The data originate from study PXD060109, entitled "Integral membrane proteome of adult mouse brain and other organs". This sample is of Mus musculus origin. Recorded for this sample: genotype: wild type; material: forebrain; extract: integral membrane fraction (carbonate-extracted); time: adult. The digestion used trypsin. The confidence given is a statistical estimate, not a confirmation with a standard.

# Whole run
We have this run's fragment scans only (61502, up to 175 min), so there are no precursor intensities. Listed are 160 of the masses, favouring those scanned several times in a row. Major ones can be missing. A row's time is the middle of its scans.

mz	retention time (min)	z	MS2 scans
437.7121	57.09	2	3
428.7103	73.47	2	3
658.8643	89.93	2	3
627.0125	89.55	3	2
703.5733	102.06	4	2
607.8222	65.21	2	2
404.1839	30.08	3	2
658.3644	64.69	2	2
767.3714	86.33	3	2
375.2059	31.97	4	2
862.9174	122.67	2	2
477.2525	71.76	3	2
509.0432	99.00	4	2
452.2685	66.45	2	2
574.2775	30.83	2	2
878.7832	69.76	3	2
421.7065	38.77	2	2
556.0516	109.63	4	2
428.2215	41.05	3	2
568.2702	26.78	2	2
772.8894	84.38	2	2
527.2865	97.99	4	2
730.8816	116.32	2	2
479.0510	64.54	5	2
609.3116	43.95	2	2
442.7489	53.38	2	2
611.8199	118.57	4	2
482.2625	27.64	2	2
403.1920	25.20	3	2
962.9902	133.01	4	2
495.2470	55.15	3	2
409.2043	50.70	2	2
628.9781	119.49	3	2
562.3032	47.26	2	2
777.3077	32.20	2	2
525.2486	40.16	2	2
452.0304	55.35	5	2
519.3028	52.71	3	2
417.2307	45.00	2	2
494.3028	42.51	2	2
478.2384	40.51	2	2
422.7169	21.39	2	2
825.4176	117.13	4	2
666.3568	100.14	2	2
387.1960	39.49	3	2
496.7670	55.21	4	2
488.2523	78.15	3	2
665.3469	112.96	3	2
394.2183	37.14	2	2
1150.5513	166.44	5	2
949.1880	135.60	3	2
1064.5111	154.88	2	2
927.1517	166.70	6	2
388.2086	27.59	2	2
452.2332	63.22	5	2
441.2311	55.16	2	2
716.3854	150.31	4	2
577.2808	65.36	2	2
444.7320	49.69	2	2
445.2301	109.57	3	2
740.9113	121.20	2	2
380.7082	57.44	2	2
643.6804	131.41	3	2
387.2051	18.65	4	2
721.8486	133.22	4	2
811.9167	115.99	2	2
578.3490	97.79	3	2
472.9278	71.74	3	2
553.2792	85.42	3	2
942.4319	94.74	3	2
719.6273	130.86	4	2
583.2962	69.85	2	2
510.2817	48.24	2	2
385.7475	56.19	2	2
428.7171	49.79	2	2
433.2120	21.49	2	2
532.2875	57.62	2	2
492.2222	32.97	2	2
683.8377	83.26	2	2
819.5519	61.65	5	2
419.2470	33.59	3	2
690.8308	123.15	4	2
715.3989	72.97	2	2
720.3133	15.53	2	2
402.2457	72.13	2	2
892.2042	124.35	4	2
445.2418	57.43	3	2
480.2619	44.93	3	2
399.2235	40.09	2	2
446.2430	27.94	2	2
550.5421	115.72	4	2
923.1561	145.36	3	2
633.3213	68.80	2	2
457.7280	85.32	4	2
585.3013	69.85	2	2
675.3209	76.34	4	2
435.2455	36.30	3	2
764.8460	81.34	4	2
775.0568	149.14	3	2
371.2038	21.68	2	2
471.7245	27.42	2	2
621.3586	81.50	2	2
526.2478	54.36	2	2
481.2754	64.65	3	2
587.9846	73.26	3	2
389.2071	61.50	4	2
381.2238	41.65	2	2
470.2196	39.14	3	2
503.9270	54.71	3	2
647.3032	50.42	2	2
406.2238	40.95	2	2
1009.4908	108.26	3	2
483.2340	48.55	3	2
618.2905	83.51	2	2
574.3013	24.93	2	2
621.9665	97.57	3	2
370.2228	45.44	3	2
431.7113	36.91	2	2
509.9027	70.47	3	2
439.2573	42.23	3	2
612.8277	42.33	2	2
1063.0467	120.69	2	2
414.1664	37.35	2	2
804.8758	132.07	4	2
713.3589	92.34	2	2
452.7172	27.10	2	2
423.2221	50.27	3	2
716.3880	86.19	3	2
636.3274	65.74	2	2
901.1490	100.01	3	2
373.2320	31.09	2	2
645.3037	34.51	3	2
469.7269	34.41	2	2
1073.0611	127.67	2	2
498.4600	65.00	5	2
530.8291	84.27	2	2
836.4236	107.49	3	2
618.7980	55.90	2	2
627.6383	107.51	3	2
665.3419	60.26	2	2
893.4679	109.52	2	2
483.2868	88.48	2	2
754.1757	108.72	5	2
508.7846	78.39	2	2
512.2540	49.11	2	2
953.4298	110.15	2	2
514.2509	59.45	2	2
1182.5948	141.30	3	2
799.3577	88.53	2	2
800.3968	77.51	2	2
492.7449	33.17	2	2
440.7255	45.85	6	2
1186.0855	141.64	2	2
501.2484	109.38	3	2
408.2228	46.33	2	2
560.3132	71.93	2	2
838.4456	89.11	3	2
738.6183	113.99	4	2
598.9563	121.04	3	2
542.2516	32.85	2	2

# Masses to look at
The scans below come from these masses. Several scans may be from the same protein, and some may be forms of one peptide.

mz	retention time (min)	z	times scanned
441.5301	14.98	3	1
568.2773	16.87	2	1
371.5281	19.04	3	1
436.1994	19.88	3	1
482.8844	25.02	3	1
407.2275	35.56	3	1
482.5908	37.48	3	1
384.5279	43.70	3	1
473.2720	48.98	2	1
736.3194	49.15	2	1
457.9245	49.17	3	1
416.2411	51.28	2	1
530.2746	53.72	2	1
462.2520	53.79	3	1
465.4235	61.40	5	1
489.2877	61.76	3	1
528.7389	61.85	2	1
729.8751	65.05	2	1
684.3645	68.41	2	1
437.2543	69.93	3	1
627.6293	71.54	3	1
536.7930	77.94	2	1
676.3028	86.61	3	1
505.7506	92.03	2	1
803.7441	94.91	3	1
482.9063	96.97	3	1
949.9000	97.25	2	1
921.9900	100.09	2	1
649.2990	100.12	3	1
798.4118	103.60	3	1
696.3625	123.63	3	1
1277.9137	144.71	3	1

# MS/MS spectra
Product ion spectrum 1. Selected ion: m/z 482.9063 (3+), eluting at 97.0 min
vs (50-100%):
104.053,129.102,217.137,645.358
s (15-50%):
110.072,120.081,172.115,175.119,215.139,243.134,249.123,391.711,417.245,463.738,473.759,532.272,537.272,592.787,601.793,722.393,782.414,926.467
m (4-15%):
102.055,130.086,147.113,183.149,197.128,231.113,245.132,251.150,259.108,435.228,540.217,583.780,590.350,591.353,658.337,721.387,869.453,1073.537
Explained peaks: 175.12: y1 +R; 417.25: y3 +LE; 532.27: y4 +D; 645.36: y5 +L; 782.41: y6 +H; 391.71: y6 2+; 869.45: y7 +S; 435.23: y7 2+; 926.47: y8 +G; 463.74: y8 2+; 1073.54: y9 +F; 537.27: y9 2+; 601.79: y10 2+ +E; 658.34: y11 2+ +L; 245.13: b2 +ML; 592.79: y10-H2O 2+; 217.14: a2; 215.14: LE-CO internal; 243.13: LE internal; 251.15: HL internal; 102.06: imm(E); 104.05: imm(M); 110.07: imm(H); 120.08: imm(F)
Sequence: MLEFGSHLDLER
P(correct): 99%

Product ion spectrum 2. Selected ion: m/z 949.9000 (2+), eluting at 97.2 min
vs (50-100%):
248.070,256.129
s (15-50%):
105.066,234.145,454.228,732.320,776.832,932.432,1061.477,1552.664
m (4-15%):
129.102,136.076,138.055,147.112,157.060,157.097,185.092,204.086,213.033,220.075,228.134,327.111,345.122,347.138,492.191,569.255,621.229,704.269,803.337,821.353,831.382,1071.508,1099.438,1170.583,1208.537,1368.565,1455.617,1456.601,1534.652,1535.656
Explained peaks: 147.11: y1 +K; 234.15: y2 +S; 454.23: y4 +GY; 569.26: y5 +D; 732.32: y6 +Y; 831.38: y7 +V; 932.43: y8 +T; 1061.48: y9 +E; 1208.54: y10 +F; 1368.57: y11 +C(+57.02); 1455.62: y12 +S; 1552.66: y13 +P; 776.83: y13 2+; 248.07: b2 +SC(+57.02); 347.14: b3 +V; 129.10: y1-H2O; 1534.65: y13-H2O; 220.08: a2; 157.10: PS-CO internal; 185.09: PS internal; 327.11: PSC(+57.02)-H2O internal; 345.12: PSC(+57.02) internal; 492.19: PSC(+57.02)F internal; 621.23: PSC(+57.02)FE internal; 136.08: imm(Y); 1535.66: y13-H2O M+1
Sequence: SC(+57.02)VPSC(+57.02)FETVYDGYSK
P(correct): 99%

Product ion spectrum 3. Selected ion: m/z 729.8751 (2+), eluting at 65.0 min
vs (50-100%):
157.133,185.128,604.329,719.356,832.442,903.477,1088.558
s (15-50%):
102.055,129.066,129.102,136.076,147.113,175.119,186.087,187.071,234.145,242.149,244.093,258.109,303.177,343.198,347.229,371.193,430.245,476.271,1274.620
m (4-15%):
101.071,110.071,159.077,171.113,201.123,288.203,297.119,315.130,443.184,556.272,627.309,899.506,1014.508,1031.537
Explained peaks: 147.11: y1 +K; 234.15: y2 +S; 347.23: y3 +L; 476.27: y4 +E; 604.33: y6 +GA; 719.36: y7 +D; 832.44: y8 +I; 903.48: y9 +A; 1031.54: y10 +Q; 1088.56: y11 +G; 1274.62: y13 +GE; 185.13: b2 +LA; 242.15: b3 +G; 371.19: b4 +E; 556.27: b6 +GQ; 627.31: b7 +A; 129.10: y1-H2O; 1014.51: y10-NH3; 157.13: a2; 343.20: a4; 129.07: AG internal; 159.08: GE-CO internal; 186.09: GQ internal; 187.07: GE internal; 201.12: LS internal; 244.09: GEG internal; 258.11: AGE internal; 297.12: EGQ-H2O internal; 315.13: EGQ internal; 101.07: imm(Q); 102.06: imm(E)
Sequence: LAGEGQAIDGAELSK
P(correct): 99%

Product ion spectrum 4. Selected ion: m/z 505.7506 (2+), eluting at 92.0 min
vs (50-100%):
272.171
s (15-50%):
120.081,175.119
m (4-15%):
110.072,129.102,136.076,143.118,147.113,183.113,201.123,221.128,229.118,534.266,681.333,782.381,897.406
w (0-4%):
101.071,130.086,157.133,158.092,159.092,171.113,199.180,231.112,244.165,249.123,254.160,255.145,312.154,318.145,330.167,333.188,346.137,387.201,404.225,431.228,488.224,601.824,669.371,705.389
Explained peaks: 175.12: y1 +R; 272.17: y2 +P; 387.20: y3 +D; 534.27: y4 +F; 681.33: y5 +F; 782.38: y6 +T; 897.41: y7 +D; 229.12: b2 +LD; 330.17: b3 +T; 158.09: y1-NH3; 254.16: y2-H2O; 255.15: y2-NH3; 312.15: b3-H2O; 201.12: a2; 221.13: TF-CO internal; 231.11: TF-H2O internal; 249.12: TF internal; 120.08: imm(F)
Sequence: LDTFFDPR
P(correct): 99%

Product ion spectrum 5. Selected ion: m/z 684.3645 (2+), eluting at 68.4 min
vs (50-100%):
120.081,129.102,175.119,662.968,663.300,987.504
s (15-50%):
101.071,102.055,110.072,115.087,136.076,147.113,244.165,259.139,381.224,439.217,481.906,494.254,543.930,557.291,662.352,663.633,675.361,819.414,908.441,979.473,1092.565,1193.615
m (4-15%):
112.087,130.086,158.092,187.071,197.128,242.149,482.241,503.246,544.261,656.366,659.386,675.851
Explained peaks: 175.12: y1 +R; 659.39: y6; 819.41: y7 +C(+57.02); 987.50: y9 +PA; 494.25: y9 2+; 381.22: b3 +(-17.03)-QLR; 908.44: b8; 979.47: b9 +A; 1092.57: b10 +L; 1193.62: b11 +T; 158.09: y1-NH3; 259.14: y2-NH3; 197.13: a2; 675.36: precursor-H2O 2+; 675.85: precursor-NH3 2+; 101.07: imm(Q); 112.09: imm(R-NH3)
Sequence: (-17.03)-QLRPAC(+57.02)AQALTR
P(correct): 99%

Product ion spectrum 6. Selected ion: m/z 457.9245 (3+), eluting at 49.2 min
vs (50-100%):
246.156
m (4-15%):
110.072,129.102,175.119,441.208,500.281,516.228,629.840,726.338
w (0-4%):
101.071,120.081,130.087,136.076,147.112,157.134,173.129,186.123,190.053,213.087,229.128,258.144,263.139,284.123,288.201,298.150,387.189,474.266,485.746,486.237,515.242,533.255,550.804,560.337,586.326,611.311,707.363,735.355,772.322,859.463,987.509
Explained peaks: 175.12: y1 +R; 288.20: y2 +L; 474.27: y4 +GE; 859.46: y7 +EQK; 987.51: y8 +Q; 550.80: y9 2+ +L; 586.33: y10 2+ +A; 629.84: y11 2+ +S; 229.13: y4-NH3 2+; 485.75: y8-NH3 2+; 173.13: a2; 101.07: imm(Q)
Sequence: LSALQEQKGELR
P(correct): 90%

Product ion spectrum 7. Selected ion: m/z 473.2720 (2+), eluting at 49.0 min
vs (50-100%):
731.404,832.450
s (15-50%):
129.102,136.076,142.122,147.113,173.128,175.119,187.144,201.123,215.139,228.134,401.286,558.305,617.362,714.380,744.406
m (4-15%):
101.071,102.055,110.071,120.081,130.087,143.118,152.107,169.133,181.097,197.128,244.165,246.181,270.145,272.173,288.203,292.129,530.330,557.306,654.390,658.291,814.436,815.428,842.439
Explained peaks: 175.12: y1 +R; 288.20: y2 +I; 401.29: y3 +I; 530.33: y4 +E; 617.36: y5 +S; 731.40: y6 +N; 832.45: y7 +T; 215.14: b2 +LT; 714.38: y6-NH3; 814.44: y7-H2O; 815.43: y7-NH3; 197.13: b2-H2O; 187.14: a2; 102.06: imm(E)
Sequence: LTNSEIIR
P(correct): 99%

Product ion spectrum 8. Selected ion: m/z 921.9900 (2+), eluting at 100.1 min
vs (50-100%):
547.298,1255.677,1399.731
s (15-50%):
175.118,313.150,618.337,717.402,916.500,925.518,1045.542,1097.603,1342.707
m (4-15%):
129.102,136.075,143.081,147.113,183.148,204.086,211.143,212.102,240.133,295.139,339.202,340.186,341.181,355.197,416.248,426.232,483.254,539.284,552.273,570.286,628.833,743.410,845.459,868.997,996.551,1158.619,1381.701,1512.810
Explained peaks: 175.12: y1 +R; 547.30: y5; 618.34: y6 +A; 717.40: y7 +V; 845.46: y8 +Q; 916.50: y9 +A; 1045.54: y10 +E; 1158.62: y11 +L; 1255.68: y12 +P; 1342.71: y13 +S; 1399.73: y14 +G; 1512.81: y15 +L; 143.08: b2 +AA; 212.10: b3-H2O; 313.15: b4-H2O; 426.23: b5-H2O; 483.25: b6-H2O; 570.29: b7-H2O; 183.15: PL-CO internal; 211.14: PL internal; 340.19: PLE internal; 355.20: LGSP internal; 539.28: PLEAQ internal
Sequence: AASTLGSPLEAQVAPGFAR
P(correct): 99%

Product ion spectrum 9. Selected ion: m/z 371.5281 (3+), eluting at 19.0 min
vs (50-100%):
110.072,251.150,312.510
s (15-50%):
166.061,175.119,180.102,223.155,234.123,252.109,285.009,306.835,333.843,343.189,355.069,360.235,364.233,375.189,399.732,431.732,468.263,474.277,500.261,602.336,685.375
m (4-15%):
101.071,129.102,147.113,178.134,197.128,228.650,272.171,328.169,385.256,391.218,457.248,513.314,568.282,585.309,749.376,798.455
Explained peaks: 175.12: y1 +R; 272.17: y2 +P; 385.26: y3 +L; 513.31: y4 +Q; 252.11: b2 +HN; 101.07: imm(Q); 110.07: imm(H)
Sequence: HNPNHQLPR
P(correct): 99%
Looks chimeric with: IHLM(+15.99)QNGKR (3+, m/z 371.54): 251.15: b2; 360.24: y3; 364.23: b3; 474.28: y4; 602.34: y5; 749.38: y6

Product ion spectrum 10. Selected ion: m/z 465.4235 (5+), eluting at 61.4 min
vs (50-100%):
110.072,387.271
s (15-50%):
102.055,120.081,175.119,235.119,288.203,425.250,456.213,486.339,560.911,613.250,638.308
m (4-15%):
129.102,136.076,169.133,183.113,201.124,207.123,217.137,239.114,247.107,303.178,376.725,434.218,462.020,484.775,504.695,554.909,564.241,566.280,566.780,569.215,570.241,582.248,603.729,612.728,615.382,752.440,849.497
Explained peaks: 175.12: y1 +R; 288.20: y2 +L; 387.27: y3 +V; 486.34: y4 +V; 615.38: y5 +E; 752.44: y6 +H; 376.73: y6 2+; 849.50: y7 +P; 425.25: y7 2+; 239.11: b2 +HT; 582.25: b5 +DLD; 504.70: b8 2+ +HEC(+57.02); 569.22: b9 2+ +E; 612.73: b10 2+ +S; 570.24: b14 3+; 613.25: b15 3+ +E; 484.78: y8-H2O 2+; 564.24: b5-H2O; 603.73: b10-H2O 2+; 462.02: precursor-NH3 5+; 183.11: SI-H2O internal; 201.12: SI internal; 207.12: HP-CO internal; 235.12: HP internal; 102.06: imm(E); 110.07: imm(H)
Sequence: HTDLDHEC(+57.02)ESIHPHEVVLR
P(correct): 99%

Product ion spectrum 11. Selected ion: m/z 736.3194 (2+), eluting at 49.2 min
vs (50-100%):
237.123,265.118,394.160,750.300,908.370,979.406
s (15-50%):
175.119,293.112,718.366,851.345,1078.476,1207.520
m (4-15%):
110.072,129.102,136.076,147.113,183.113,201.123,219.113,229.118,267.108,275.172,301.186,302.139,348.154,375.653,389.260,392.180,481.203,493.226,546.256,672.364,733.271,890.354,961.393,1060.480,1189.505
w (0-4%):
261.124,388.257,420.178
Explained peaks: 175.12: y1 +R; 750.30: y6; 375.65: y6 2+; 851.35: y7 +T; 908.37: y8 +G; 1078.48: y10 +VA; 1207.52: y11 +E; 265.12: b2 +TY; 394.16: b3 +E; 493.23: b4 +V; 733.27: y6-NH3; 890.35: y8-H2O; 481.20: y9-H2O 2+; 1189.51: y11-H2O; 546.26: b5-H2O; 237.12: a2; 201.12: EV-CO internal; 229.12: EV internal; 293.11: YE internal; 392.18: YEV internal; 136.08: imm(Y)
Sequence: TYEVAGTPC(+57.02)C(+57.02)SAR
P(correct): 99%

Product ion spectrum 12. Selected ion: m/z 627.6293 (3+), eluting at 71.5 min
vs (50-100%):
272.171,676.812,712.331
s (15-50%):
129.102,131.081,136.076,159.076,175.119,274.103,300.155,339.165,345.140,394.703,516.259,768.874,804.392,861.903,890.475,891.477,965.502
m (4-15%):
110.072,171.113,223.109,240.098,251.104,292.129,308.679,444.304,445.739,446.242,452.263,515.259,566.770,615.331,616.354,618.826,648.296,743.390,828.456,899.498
Explained peaks: 175.12: y1 +R; 444.30: y3 +RL; 616.35: y5 +GD; 308.68: y5 2+; 394.70: y7 2+ +GD; 566.77: y11 2+; 648.30: y12 2+ +Y; 676.81: y13 2+ +G; 712.33: y14 2+ +A; 768.87: y15 2+ +L; 804.39: y16 2+ +A; 861.90: y17 2+ +D; 159.08: b2 +SA; 274.10: b3 +D; 345.14: b4 +A; 131.08: a2; 292.13: AGY internal; 300.16: DAL internal; 136.08: imm(Y)
Sequence: SADALAGYAASDGDGDRLR
P(correct): 99%

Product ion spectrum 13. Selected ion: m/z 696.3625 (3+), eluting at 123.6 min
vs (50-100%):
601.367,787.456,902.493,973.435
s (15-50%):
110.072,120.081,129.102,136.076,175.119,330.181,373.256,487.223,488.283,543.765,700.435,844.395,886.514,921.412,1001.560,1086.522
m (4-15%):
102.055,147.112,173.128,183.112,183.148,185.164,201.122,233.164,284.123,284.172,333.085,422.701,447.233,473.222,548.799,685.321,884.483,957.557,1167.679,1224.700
Explained peaks: -
Sequence: no peptide assigned

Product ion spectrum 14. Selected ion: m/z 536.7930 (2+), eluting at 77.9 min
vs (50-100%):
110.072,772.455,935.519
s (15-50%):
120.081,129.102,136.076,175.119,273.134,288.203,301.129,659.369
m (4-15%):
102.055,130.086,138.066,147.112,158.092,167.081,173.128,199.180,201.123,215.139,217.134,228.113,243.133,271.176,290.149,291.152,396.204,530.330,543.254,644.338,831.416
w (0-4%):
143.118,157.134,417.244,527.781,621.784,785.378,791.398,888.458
Explained peaks: 175.12: y1 +R; 288.20: y2 +L; 417.24: y3 +E; 530.33: y4 +I; 659.37: y5 +E; 772.46: y6 +L; 935.52: y7 +Y; 301.13: b2 +HY; 543.25: b4 +LE; 785.38: b6 +IE; 158.09: y1-NH3; 271.18: y2-NH3; 396.20: b3-H2O; 273.13: a2; 215.14: LE-CO internal; 243.13: LE internal; 102.06: imm(E); 110.07: imm(H); 136.08: imm(Y)
Sequence: HYLEIELR
P(correct): 99%

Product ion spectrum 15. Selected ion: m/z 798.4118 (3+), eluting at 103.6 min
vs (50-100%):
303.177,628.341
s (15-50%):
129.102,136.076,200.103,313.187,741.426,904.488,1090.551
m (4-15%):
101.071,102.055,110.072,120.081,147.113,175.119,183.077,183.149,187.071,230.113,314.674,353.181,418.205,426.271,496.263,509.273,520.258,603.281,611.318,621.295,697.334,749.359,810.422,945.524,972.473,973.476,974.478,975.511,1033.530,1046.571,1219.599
Explained peaks: 175.12: y1 +R; 303.18: y2 +Q; 418.21: y3 +D; 628.34: y5 +PL; 314.67: y5 2+; 741.43: y6 +L; 904.49: y7 +Y; 1033.53: y8 +E; 1090.55: y9 +G; 1219.60: y10 +E; 200.10: b2 +AQ; 313.19: b3 +L; 426.27: b4 +I; 945.52: b8; 1046.57: b9 +T; 611.32: y5-NH3; 183.08: b2-NH3; 187.07: EG internal; 230.11: TQ internal; 520.26: KPYM internal; 101.07: imm(Q); 102.06: imm(E); 136.08: imm(Y)
Sequence: AQLIKPYMTQEGEYLPLDQR
P(correct): 99%

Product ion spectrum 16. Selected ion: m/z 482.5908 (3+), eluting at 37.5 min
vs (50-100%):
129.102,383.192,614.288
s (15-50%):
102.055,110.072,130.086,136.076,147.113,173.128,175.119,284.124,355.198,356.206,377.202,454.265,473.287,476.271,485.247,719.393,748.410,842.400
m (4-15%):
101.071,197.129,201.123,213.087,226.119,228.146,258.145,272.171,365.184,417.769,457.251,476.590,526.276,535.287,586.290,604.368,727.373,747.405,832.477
Explained peaks: 147.11: y1 +K; 377.20: y3 +TE; 476.27: y4 +V; 604.37: y5 +K; 719.39: y6 +D; 832.48: y7 +L; 228.15: b2 +RA; 356.21: b3 +Q; 485.25: b4 +E; 614.29: b5 +E; 727.37: b6 +L; 842.40: b7 +D; 535.29: b9 2+ +KV; 129.10: y1-H2O; 130.09: y1-NH3; 258.15: y2-H2O; 526.28: b9-H2O 2+; 457.25: a4; 586.29: a5; 476.59: precursor-H2O 3+; 173.13: VT-CO internal; 201.12: VT internal; 101.07: imm(Q); 102.06: imm(E)
Sequence: RAQEELDKVTEK
P(correct): 99%

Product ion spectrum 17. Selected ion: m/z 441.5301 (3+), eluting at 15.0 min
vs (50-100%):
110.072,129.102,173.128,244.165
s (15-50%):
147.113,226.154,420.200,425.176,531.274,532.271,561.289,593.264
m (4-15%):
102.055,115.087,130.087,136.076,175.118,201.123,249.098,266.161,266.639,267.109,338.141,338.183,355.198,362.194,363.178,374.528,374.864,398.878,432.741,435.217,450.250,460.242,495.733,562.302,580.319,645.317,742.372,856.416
Explained peaks: 175.12: y1 +R; 561.29: y4 +EEK; 495.73: y7 2+ +HYE; 420.20: precursor-CH4SO 3+; 102.06: imm(E); 110.07: imm(H); 136.08: imm(Y)
Sequence: M(+15.99)GQHYEEEKR
P(correct): 90%

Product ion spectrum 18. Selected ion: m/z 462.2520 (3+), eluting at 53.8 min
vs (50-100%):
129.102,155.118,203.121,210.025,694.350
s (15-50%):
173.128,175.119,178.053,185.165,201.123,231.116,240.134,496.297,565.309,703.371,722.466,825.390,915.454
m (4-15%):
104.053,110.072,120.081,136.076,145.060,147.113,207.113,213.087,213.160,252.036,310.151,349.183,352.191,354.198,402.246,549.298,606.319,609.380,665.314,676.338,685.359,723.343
Explained peaks: 175.12: y1 +R; 349.18: y3 +SS; 549.30: y5 +SL; 606.32: y6 +G; 703.37: y7 +P; 352.19: y7 2+; 915.45: y9 +PD; 213.16: b2 +VL; 685.36: y7-H2O; 185.17: a2
Sequence: VLEKPDPGSLSSR
P(correct): 99%

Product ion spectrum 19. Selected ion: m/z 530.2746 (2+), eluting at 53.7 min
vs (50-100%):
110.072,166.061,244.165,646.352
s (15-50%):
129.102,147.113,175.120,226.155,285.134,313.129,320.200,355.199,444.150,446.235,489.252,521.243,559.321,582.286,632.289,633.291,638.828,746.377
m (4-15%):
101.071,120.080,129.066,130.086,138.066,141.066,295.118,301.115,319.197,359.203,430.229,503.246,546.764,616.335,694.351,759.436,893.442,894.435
Explained peaks: 175.12: y1 +R; 359.20: y3 +PS; 446.24: y4 +S; 559.32: y5 +L; 646.35: y6 +S; 759.44: y7 +L; 129.07: b2 +AG; 301.12: b4 +GD; 101.07: a2
Sequence: AGGDLSLSPSR
P(correct): 99%

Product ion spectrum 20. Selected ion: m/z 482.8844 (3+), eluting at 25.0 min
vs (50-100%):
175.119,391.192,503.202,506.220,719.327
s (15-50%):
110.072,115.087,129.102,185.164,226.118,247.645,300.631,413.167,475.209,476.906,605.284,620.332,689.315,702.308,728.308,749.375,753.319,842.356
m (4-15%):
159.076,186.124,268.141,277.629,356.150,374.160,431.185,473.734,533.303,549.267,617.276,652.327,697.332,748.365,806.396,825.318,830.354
Explained peaks: 175.12: y1 +R; 391.19: y3 +SE; 506.22: y4 +D; 605.28: y5 +V; 719.33: y6 +N; 374.16: b3 +GRC(+57.02); 503.20: b4 +E; 300.63: b5 2+ +P; 728.31: b6 +Q; 842.36: b7 +N; 702.31: y6-NH3; 830.35: y7-NH3; 356.15: b3-H2O; 413.17: b7-NH3 2+; 475.21: a4; 226.12: PQ internal
Sequence: GRC(+57.02)EPQNVDSER
P(correct): 99%

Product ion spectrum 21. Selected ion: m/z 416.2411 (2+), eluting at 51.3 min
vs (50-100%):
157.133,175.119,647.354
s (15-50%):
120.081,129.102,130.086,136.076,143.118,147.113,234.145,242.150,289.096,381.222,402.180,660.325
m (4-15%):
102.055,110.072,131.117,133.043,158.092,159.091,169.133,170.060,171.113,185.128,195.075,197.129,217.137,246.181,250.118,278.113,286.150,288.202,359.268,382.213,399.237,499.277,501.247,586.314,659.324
Explained peaks: 147.11: y1 +K; 246.18: y2 +V; 359.27: y3 +L; 647.35: y5 +C(+57.02)Q; 185.13: b2 +AI; 129.10: y1-H2O; 130.09: y1-NH3; 157.13: a2; 402.18: IC(+57.02)Q internal; 501.25: C(+57.02)QLV internal; 133.04: imm(C(cam))
Sequence: AIC(+57.02)QLVK
P(correct): 95%

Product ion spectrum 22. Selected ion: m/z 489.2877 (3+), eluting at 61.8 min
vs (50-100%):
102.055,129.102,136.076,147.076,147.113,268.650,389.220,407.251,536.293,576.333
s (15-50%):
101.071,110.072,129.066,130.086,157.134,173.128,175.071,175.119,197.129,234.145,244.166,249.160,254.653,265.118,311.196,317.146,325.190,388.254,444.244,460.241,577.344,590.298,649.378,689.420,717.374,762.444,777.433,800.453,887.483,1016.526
Explained peaks: 147.11: y1 +K; 388.25: y4 +GAI; 576.33: y6 +ST; 689.42: y7 +I; 407.25: b3 +RLH; 536.29: b4 +E; 268.65: b4 2+; 649.38: b5 +I; 325.19: b5 2+; 777.43: b6 +Q; 389.22: b6 2+; 129.10: y1-H2O; 130.09: y1-NH3; 800.45: y8-NH3; 129.07: GA internal; 317.15: STGA internal; 101.07: imm(Q); 102.06: imm(E); 110.07: imm(H)
Sequence: RLHEIQISTGAIK
P(correct): 99%

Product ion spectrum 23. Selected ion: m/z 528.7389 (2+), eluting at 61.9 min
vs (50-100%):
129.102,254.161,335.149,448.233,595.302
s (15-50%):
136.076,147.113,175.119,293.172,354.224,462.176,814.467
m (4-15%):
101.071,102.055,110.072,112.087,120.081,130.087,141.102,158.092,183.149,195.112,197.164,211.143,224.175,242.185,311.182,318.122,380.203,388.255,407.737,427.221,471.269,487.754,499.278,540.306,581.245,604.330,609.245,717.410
Explained peaks: 175.12: y1 +R; 335.15: y2 +C(+57.02); 448.23: y3 +L; 595.30: y4 +F; 254.16: b2 +RP; 311.18: b3 +G; 462.18: b4 +C(+47.98); 609.25: b5 +F; 158.09: y1-NH3; 318.12: y2-NH3; 293.17: b3-H2O; 581.25: a5; 112.09: imm(R-NH3); 120.08: imm(F)
Sequence: RPGC(+47.98)FLC(+57.02)R
P(correct): 85%
Lower-ranked matches: other, probability 15%

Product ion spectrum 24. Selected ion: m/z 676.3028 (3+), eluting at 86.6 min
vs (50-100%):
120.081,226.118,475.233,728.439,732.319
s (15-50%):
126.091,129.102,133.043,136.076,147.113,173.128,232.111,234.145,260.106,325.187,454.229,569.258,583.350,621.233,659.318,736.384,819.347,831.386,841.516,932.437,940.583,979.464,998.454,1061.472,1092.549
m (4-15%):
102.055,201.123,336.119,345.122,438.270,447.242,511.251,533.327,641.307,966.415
Against scan 2, the neutral mass is about 128.10 Da heavier. Recurring here: scan 2's y1, y2, y4, y5, y6, y7, y8 and y9. Moved by the same mass: that scan's b3 to 475.23 (b4 here).
Explained peaks: 147.11: y1 +K; 234.15: y2 +S; 454.23: y4 +GY; 569.26: y5 +D; 732.32: y6 +Y; 831.39: y7 +V; 932.44: y8 +T; 1061.47: y9 +E; 475.23: b4; 659.32: b6 +PS; 819.35: b7 +C(+57.02); 966.42: b8 +F; 129.10: y1-H2O; 641.31: b6-H2O; 173.13: TV-CO internal; 201.12: TV internal; 232.11: C(+57.02)V-CO internal; 260.11: C(+57.02)V internal; 336.12: YDG internal; 345.12: PSC(+57.02) internal; 621.23: PSC(+57.02)FE internal; 102.06: imm(E); 120.08: imm(F); 133.04: imm(C(cam)); 136.08: imm(Y)
Sequence: KSC(+57.02)VPSC(+57.02)FETVYDGYSK
P(correct): 99%

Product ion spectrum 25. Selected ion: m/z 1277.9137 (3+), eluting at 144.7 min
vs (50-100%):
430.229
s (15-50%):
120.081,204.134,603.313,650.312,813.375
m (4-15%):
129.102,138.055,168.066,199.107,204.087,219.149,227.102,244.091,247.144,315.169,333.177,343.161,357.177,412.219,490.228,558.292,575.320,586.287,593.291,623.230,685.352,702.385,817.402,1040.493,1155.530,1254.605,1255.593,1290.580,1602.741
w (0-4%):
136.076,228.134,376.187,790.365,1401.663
Explained peaks: 204.13: y2 +GK; 333.18: y3 +E; 430.23: y4 +P; 593.29: y5 +Y; 650.31: y6 +G; 813.38: y7 +Y; 1040.49: y9 +NL; 1155.53: y10 +D; 1254.61: y11 +V; 1401.66: y12 +F; 1602.74: y14 +SN; 247.14: b2 +FV; 376.19: b3 +E; 490.23: b4 +N; 603.31: b5 +I; 702.39: b6 +V; 817.40: b7 +D; 1290.58: b12; 129.10: y1-H2O; 315.17: y3-H2O; 412.22: y4-H2O; 586.29: b5-NH3; 685.35: b6-NH3; 219.15: a2; 575.32: a5; 199.11: PE-CO internal; 227.10: PE internal; 228.13: NI internal; 244.09: EN internal; 343.16: VEN internal; 357.18: ENI internal; 120.08: imm(F); 136.08: imm(Y)
Sequence: FVENIVDSDDGVSASDFDFAVSNFVDNLYGYPEGK
P(correct): 99%

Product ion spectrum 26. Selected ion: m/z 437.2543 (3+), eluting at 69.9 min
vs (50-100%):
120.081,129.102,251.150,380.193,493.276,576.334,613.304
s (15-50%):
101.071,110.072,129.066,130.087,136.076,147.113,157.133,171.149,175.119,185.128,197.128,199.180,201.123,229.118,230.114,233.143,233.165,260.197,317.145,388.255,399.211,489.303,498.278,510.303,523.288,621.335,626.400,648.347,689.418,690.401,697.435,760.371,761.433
Relative to scan 22, the neutral mass is about 156.10 Da lighter. Shared peaks include that scan's y1, y4, y6 and y7. Shifted by that mass: scan 22's b3 to 251.15 (b2 here), b4 to 380.19 (b3 here), b5 to 493.28 (b4 here), b6 to 621.34 (b5 here).
Explained peaks: 147.11: y1 +K; 260.20: y2 +I; 388.26: y4 +GA; 489.30: y5 +T; 576.33: y6 +S; 689.42: y7 +I; 251.15: b2 +LH; 380.19: b3 +E; 493.28: b4 +I; 621.34: b5 +Q; 129.10: y1-H2O; 130.09: y1-NH3; 230.11: TGA internal; 317.15: STGA internal; 101.07: imm(Q); 110.07: imm(H)
Sequence: LHEIQISTGAIK
P(correct): 99%

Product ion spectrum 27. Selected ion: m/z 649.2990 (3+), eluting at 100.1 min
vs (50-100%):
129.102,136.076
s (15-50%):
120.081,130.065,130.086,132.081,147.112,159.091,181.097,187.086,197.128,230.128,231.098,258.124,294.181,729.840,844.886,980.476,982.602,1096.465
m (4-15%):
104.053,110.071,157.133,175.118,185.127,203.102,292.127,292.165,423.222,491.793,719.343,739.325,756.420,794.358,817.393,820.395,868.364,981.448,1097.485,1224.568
Explained peaks: 147.11: y1 +K; 294.18: y2 +F; 423.22: y3 +E; 739.33: y6 +NSD; 868.36: y7 +E; 981.45: y8 +L; 1096.47: y9 +D; 1224.57: y10 +K; 729.84: y12 2+ +AY; 794.36: y13 2+ +E; 844.89: y14 2+ +T; 258.12: b2 +AW; 129.10: y1-H2O; 130.09: y1-NH3; 230.13: a2; 203.10: TE-CO internal; 231.10: TE internal; 292.17: YK internal; 120.08: imm(F); 136.08: imm(Y); 159.09: imm(W)
Sequence: AWTEAYKDLENSDEFK
P(correct): 99%

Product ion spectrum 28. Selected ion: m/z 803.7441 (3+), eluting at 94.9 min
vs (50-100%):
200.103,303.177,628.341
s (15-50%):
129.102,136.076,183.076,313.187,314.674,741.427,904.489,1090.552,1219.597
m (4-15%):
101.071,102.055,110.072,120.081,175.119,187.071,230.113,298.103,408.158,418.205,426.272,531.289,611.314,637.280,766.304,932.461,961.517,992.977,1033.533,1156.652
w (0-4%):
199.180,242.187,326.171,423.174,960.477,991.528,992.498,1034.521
Compared with scan 15, this peptide measures about 16.00 Da heavier. Shared peaks include that scan's y3, y5, y5 2+, y6, y7, y8, y9 and y10. Moved by the same mass: that scan's b8 to 961.52.
Explained peaks: 175.12: y1 +R; 303.18: y2 +Q; 418.21: y3 +D; 531.29: y4 +L; 628.34: y5 +P; 314.67: y5 2+; 741.43: y6 +L; 904.49: y7 +Y; 1033.53: y8 +E; 1090.55: y9 +G; 1219.60: y10 +E; 200.10: b2 +AQ; 313.19: b3 +L; 426.27: b4 +I; 961.52: b8; 611.31: y5-NH3; 183.08: b2-NH3; 187.07: EG internal; 230.11: TQ internal; 242.19: IK internal; 326.17: PLD internal; 408.16: PYM(+15.99) internal; 766.30: PYM(+15.99)TQE internal; 101.07: imm(Q); 102.06: imm(E); 136.08: imm(Y)
Sequence: AQLIKPYM(+15.99)TQEGEYLPLDQR
P(correct): 99%

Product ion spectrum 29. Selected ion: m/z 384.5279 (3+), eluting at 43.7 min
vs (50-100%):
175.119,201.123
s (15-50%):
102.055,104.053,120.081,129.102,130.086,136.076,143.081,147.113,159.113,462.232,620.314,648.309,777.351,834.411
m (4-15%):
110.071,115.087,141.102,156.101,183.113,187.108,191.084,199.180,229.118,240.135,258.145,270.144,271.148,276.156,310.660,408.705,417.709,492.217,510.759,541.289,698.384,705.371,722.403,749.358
Explained peaks: 147.11: y1 +K; 276.16: y2 +E; 462.23: y8 2+; 229.12: b2 +DL; 777.35: b7; 129.10: y1-H2O; 130.09: y1-NH3; 201.12: a2; 258.15: a3; 749.36: a7; 492.22: GYRD internal; 102.06: imm(E); 136.08: imm(Y)
Sequence: DLGYRDGVEK
P(correct): 90%

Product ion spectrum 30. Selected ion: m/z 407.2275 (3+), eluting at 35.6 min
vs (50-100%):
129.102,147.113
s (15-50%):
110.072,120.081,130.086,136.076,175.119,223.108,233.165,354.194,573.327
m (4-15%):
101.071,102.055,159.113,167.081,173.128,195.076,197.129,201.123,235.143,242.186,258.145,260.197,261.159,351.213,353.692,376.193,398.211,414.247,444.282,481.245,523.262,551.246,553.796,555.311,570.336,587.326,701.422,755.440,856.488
Explained peaks: 147.11: y1 +K; 755.44: y6; 856.49: y7 +T; 553.80: y9 2+ +SY; 201.12: b2 +LS; 129.10: y1-H2O; 130.09: y1-NH3; 258.15: y2-H2O; 173.13: a2; 102.06: imm(E); 110.07: imm(H); 136.08: imm(Y)
Sequence: LSYTTHKLEK
P(correct): 99%
Looks chimeric with: LKEPSIK (2+, m/z 407.76): 242.19: b2; 260.20: y2; 444.28: y4; 555.31: b5; 573.33: y5; 701.42: y6

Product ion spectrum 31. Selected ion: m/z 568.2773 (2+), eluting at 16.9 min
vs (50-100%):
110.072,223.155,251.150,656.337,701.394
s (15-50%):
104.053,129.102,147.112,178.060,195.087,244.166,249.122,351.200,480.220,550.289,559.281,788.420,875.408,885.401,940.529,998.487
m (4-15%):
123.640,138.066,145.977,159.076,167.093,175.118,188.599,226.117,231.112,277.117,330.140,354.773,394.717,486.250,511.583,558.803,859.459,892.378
Explained peaks: 147.11: y1 +K; 244.17: y2 +P; 559.28: y5 +NSN; 656.34: y6 +P; 885.40: y8 +ND; 998.49: y9 +L; 251.15: b2 +HL; 480.22: b4 +ND; 892.38: b8; 129.10: y1-H2O; 223.16: a2; 110.07: imm(H)
Sequence: HLNDPNSNPK
P(correct): 99%

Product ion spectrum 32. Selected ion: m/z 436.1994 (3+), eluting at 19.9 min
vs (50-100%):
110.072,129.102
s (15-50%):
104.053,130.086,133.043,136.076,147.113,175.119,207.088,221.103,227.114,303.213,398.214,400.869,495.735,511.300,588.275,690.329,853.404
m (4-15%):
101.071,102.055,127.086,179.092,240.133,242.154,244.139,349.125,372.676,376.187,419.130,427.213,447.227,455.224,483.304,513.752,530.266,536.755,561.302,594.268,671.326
Against scan 17, the neutral mass is about 15.99 Da lighter. Shared peaks include scan 17's y1, y4 and y7 2+.
Explained peaks: 175.12: y1 +R; 303.21: y2 +K; 561.30: y4 +EE; 853.40: y6 +YE; 495.74: y7 2+ +H; 588.28: y9 2+ +GQ; 101.07: imm(Q); 102.06: imm(E); 104.05: imm(M); 110.07: imm(H); 136.08: imm(Y)
Sequence: MGQHYEEEKR
P(correct): 99%

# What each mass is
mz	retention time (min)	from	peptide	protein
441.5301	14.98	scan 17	M(+15.99)GQHYEEEKR	Begain
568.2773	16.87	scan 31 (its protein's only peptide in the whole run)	HLNDPNSNPK	Sema6d (rests on one peptide)
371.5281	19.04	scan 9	HNPNHQLPR	Brinp1
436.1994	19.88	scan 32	MGQHYEEEKR	Begain
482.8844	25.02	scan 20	GRC(+57.02)EPQNVDSER	Brinp1
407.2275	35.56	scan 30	LSYTTHKLEK	Begain
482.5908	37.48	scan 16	RAQEELDKVTEK	Begain
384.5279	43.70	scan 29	DLGYRDGVEK	Begain
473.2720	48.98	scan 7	LTNSEIIR	Brinp1
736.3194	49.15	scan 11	TYEVAGTPC(+57.02)C(+57.02)SAR	Kcnj4
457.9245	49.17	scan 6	LSALQEQKGELR	Begain
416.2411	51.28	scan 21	AIC(+57.02)QLVK	Wdr37
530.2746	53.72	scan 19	AGGDLSLSPSR	Begain
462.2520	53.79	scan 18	VLEKPDPGSLSSR	Begain
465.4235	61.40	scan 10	HTDLDHEC(+57.02)ESIHPHEVVLR	Nlgn1
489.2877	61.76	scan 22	RLHEIQISTGAIK	Brinp1
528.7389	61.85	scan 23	RPGC(+47.98)FLC(+57.02)R	Prxl2a
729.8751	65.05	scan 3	LAGEGQAIDGAELSK	Wdr37
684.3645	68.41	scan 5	(-17.03)-QLRPAC(+57.02)AQALTR	Rhot2
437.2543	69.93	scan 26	LHEIQISTGAIK	Brinp1
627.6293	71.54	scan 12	SADALAGYAASDGDGDRLR	Begain
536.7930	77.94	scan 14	HYLEIELR	Begain
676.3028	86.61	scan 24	KSC(+57.02)VPSC(+57.02)FETVYDGYSK	Lynx1
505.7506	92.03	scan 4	LDTFFDPR	Brinp1
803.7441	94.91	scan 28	AQLIKPYM(+15.99)TQEGEYLPLDQR	Kcnj4
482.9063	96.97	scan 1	MLEFGSHLDLER	Kcnj4
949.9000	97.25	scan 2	SC(+57.02)VPSC(+57.02)FETVYDGYSK	Lynx1
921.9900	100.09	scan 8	AASTLGSPLEAQVAPGFAR	Begain
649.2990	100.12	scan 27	AWTEAYKDLENSDEFK	Brinp1
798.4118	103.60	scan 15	AQLIKPYMTQEGEYLPLDQR	Kcnj4
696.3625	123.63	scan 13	unassigned	-
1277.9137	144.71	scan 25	FVENIVDSDDGVSASDFDFAVSNFVDNLYGYPEGK	Nlgn1

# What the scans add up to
- Scans 1, 11, 15 and 28: 3 peptides of Inward rectifier potassium channel 4 (Kcnj4, P52189). These scans cover residues 220-239, 338-350 and 415-426 of its 445 residues.
- Scans 2 and 24: 2 peptides of Ly-6/neurotoxin-like protein 1 (Lynx1, P0DP60). These scans cover residues 62-78 of its 116 residues.
- Scans 3 and 21: 2 peptides of WD repeat-containing protein 37 (Wdr37, Q8CBE3). These scans cover residues 90-104 and 144-150 of its 496 residues.
- Scans 4, 7, 9, 20, 22, 26 and 27: 7 peptides of BMP/retinoic acid-inducible neural-specific protein 1 (Brinp1, Q920P3). These scans cover residues 181-193, 296-311, 372-380, 459-470, 512-519 and 729-736 of its 760 residues.
- Scans 6, 8, 12, 14, 16, 17, 18, 19, 29, 30 and 32: 10 peptides of Brain-enriched guanylate kinase-associated protein (Begain, Q68EF6). These scans cover residues 4-15, 18-27, 37-56, 81-90, 186-198, 206-215, 351-369 and 503-532 of its 600 residues.
- Scans 10 and 25: 2 peptides of Neuroligin-1 (Nlgn1, Q99K10). These scans cover residues 415-449 and 757-775 of its 843 residues.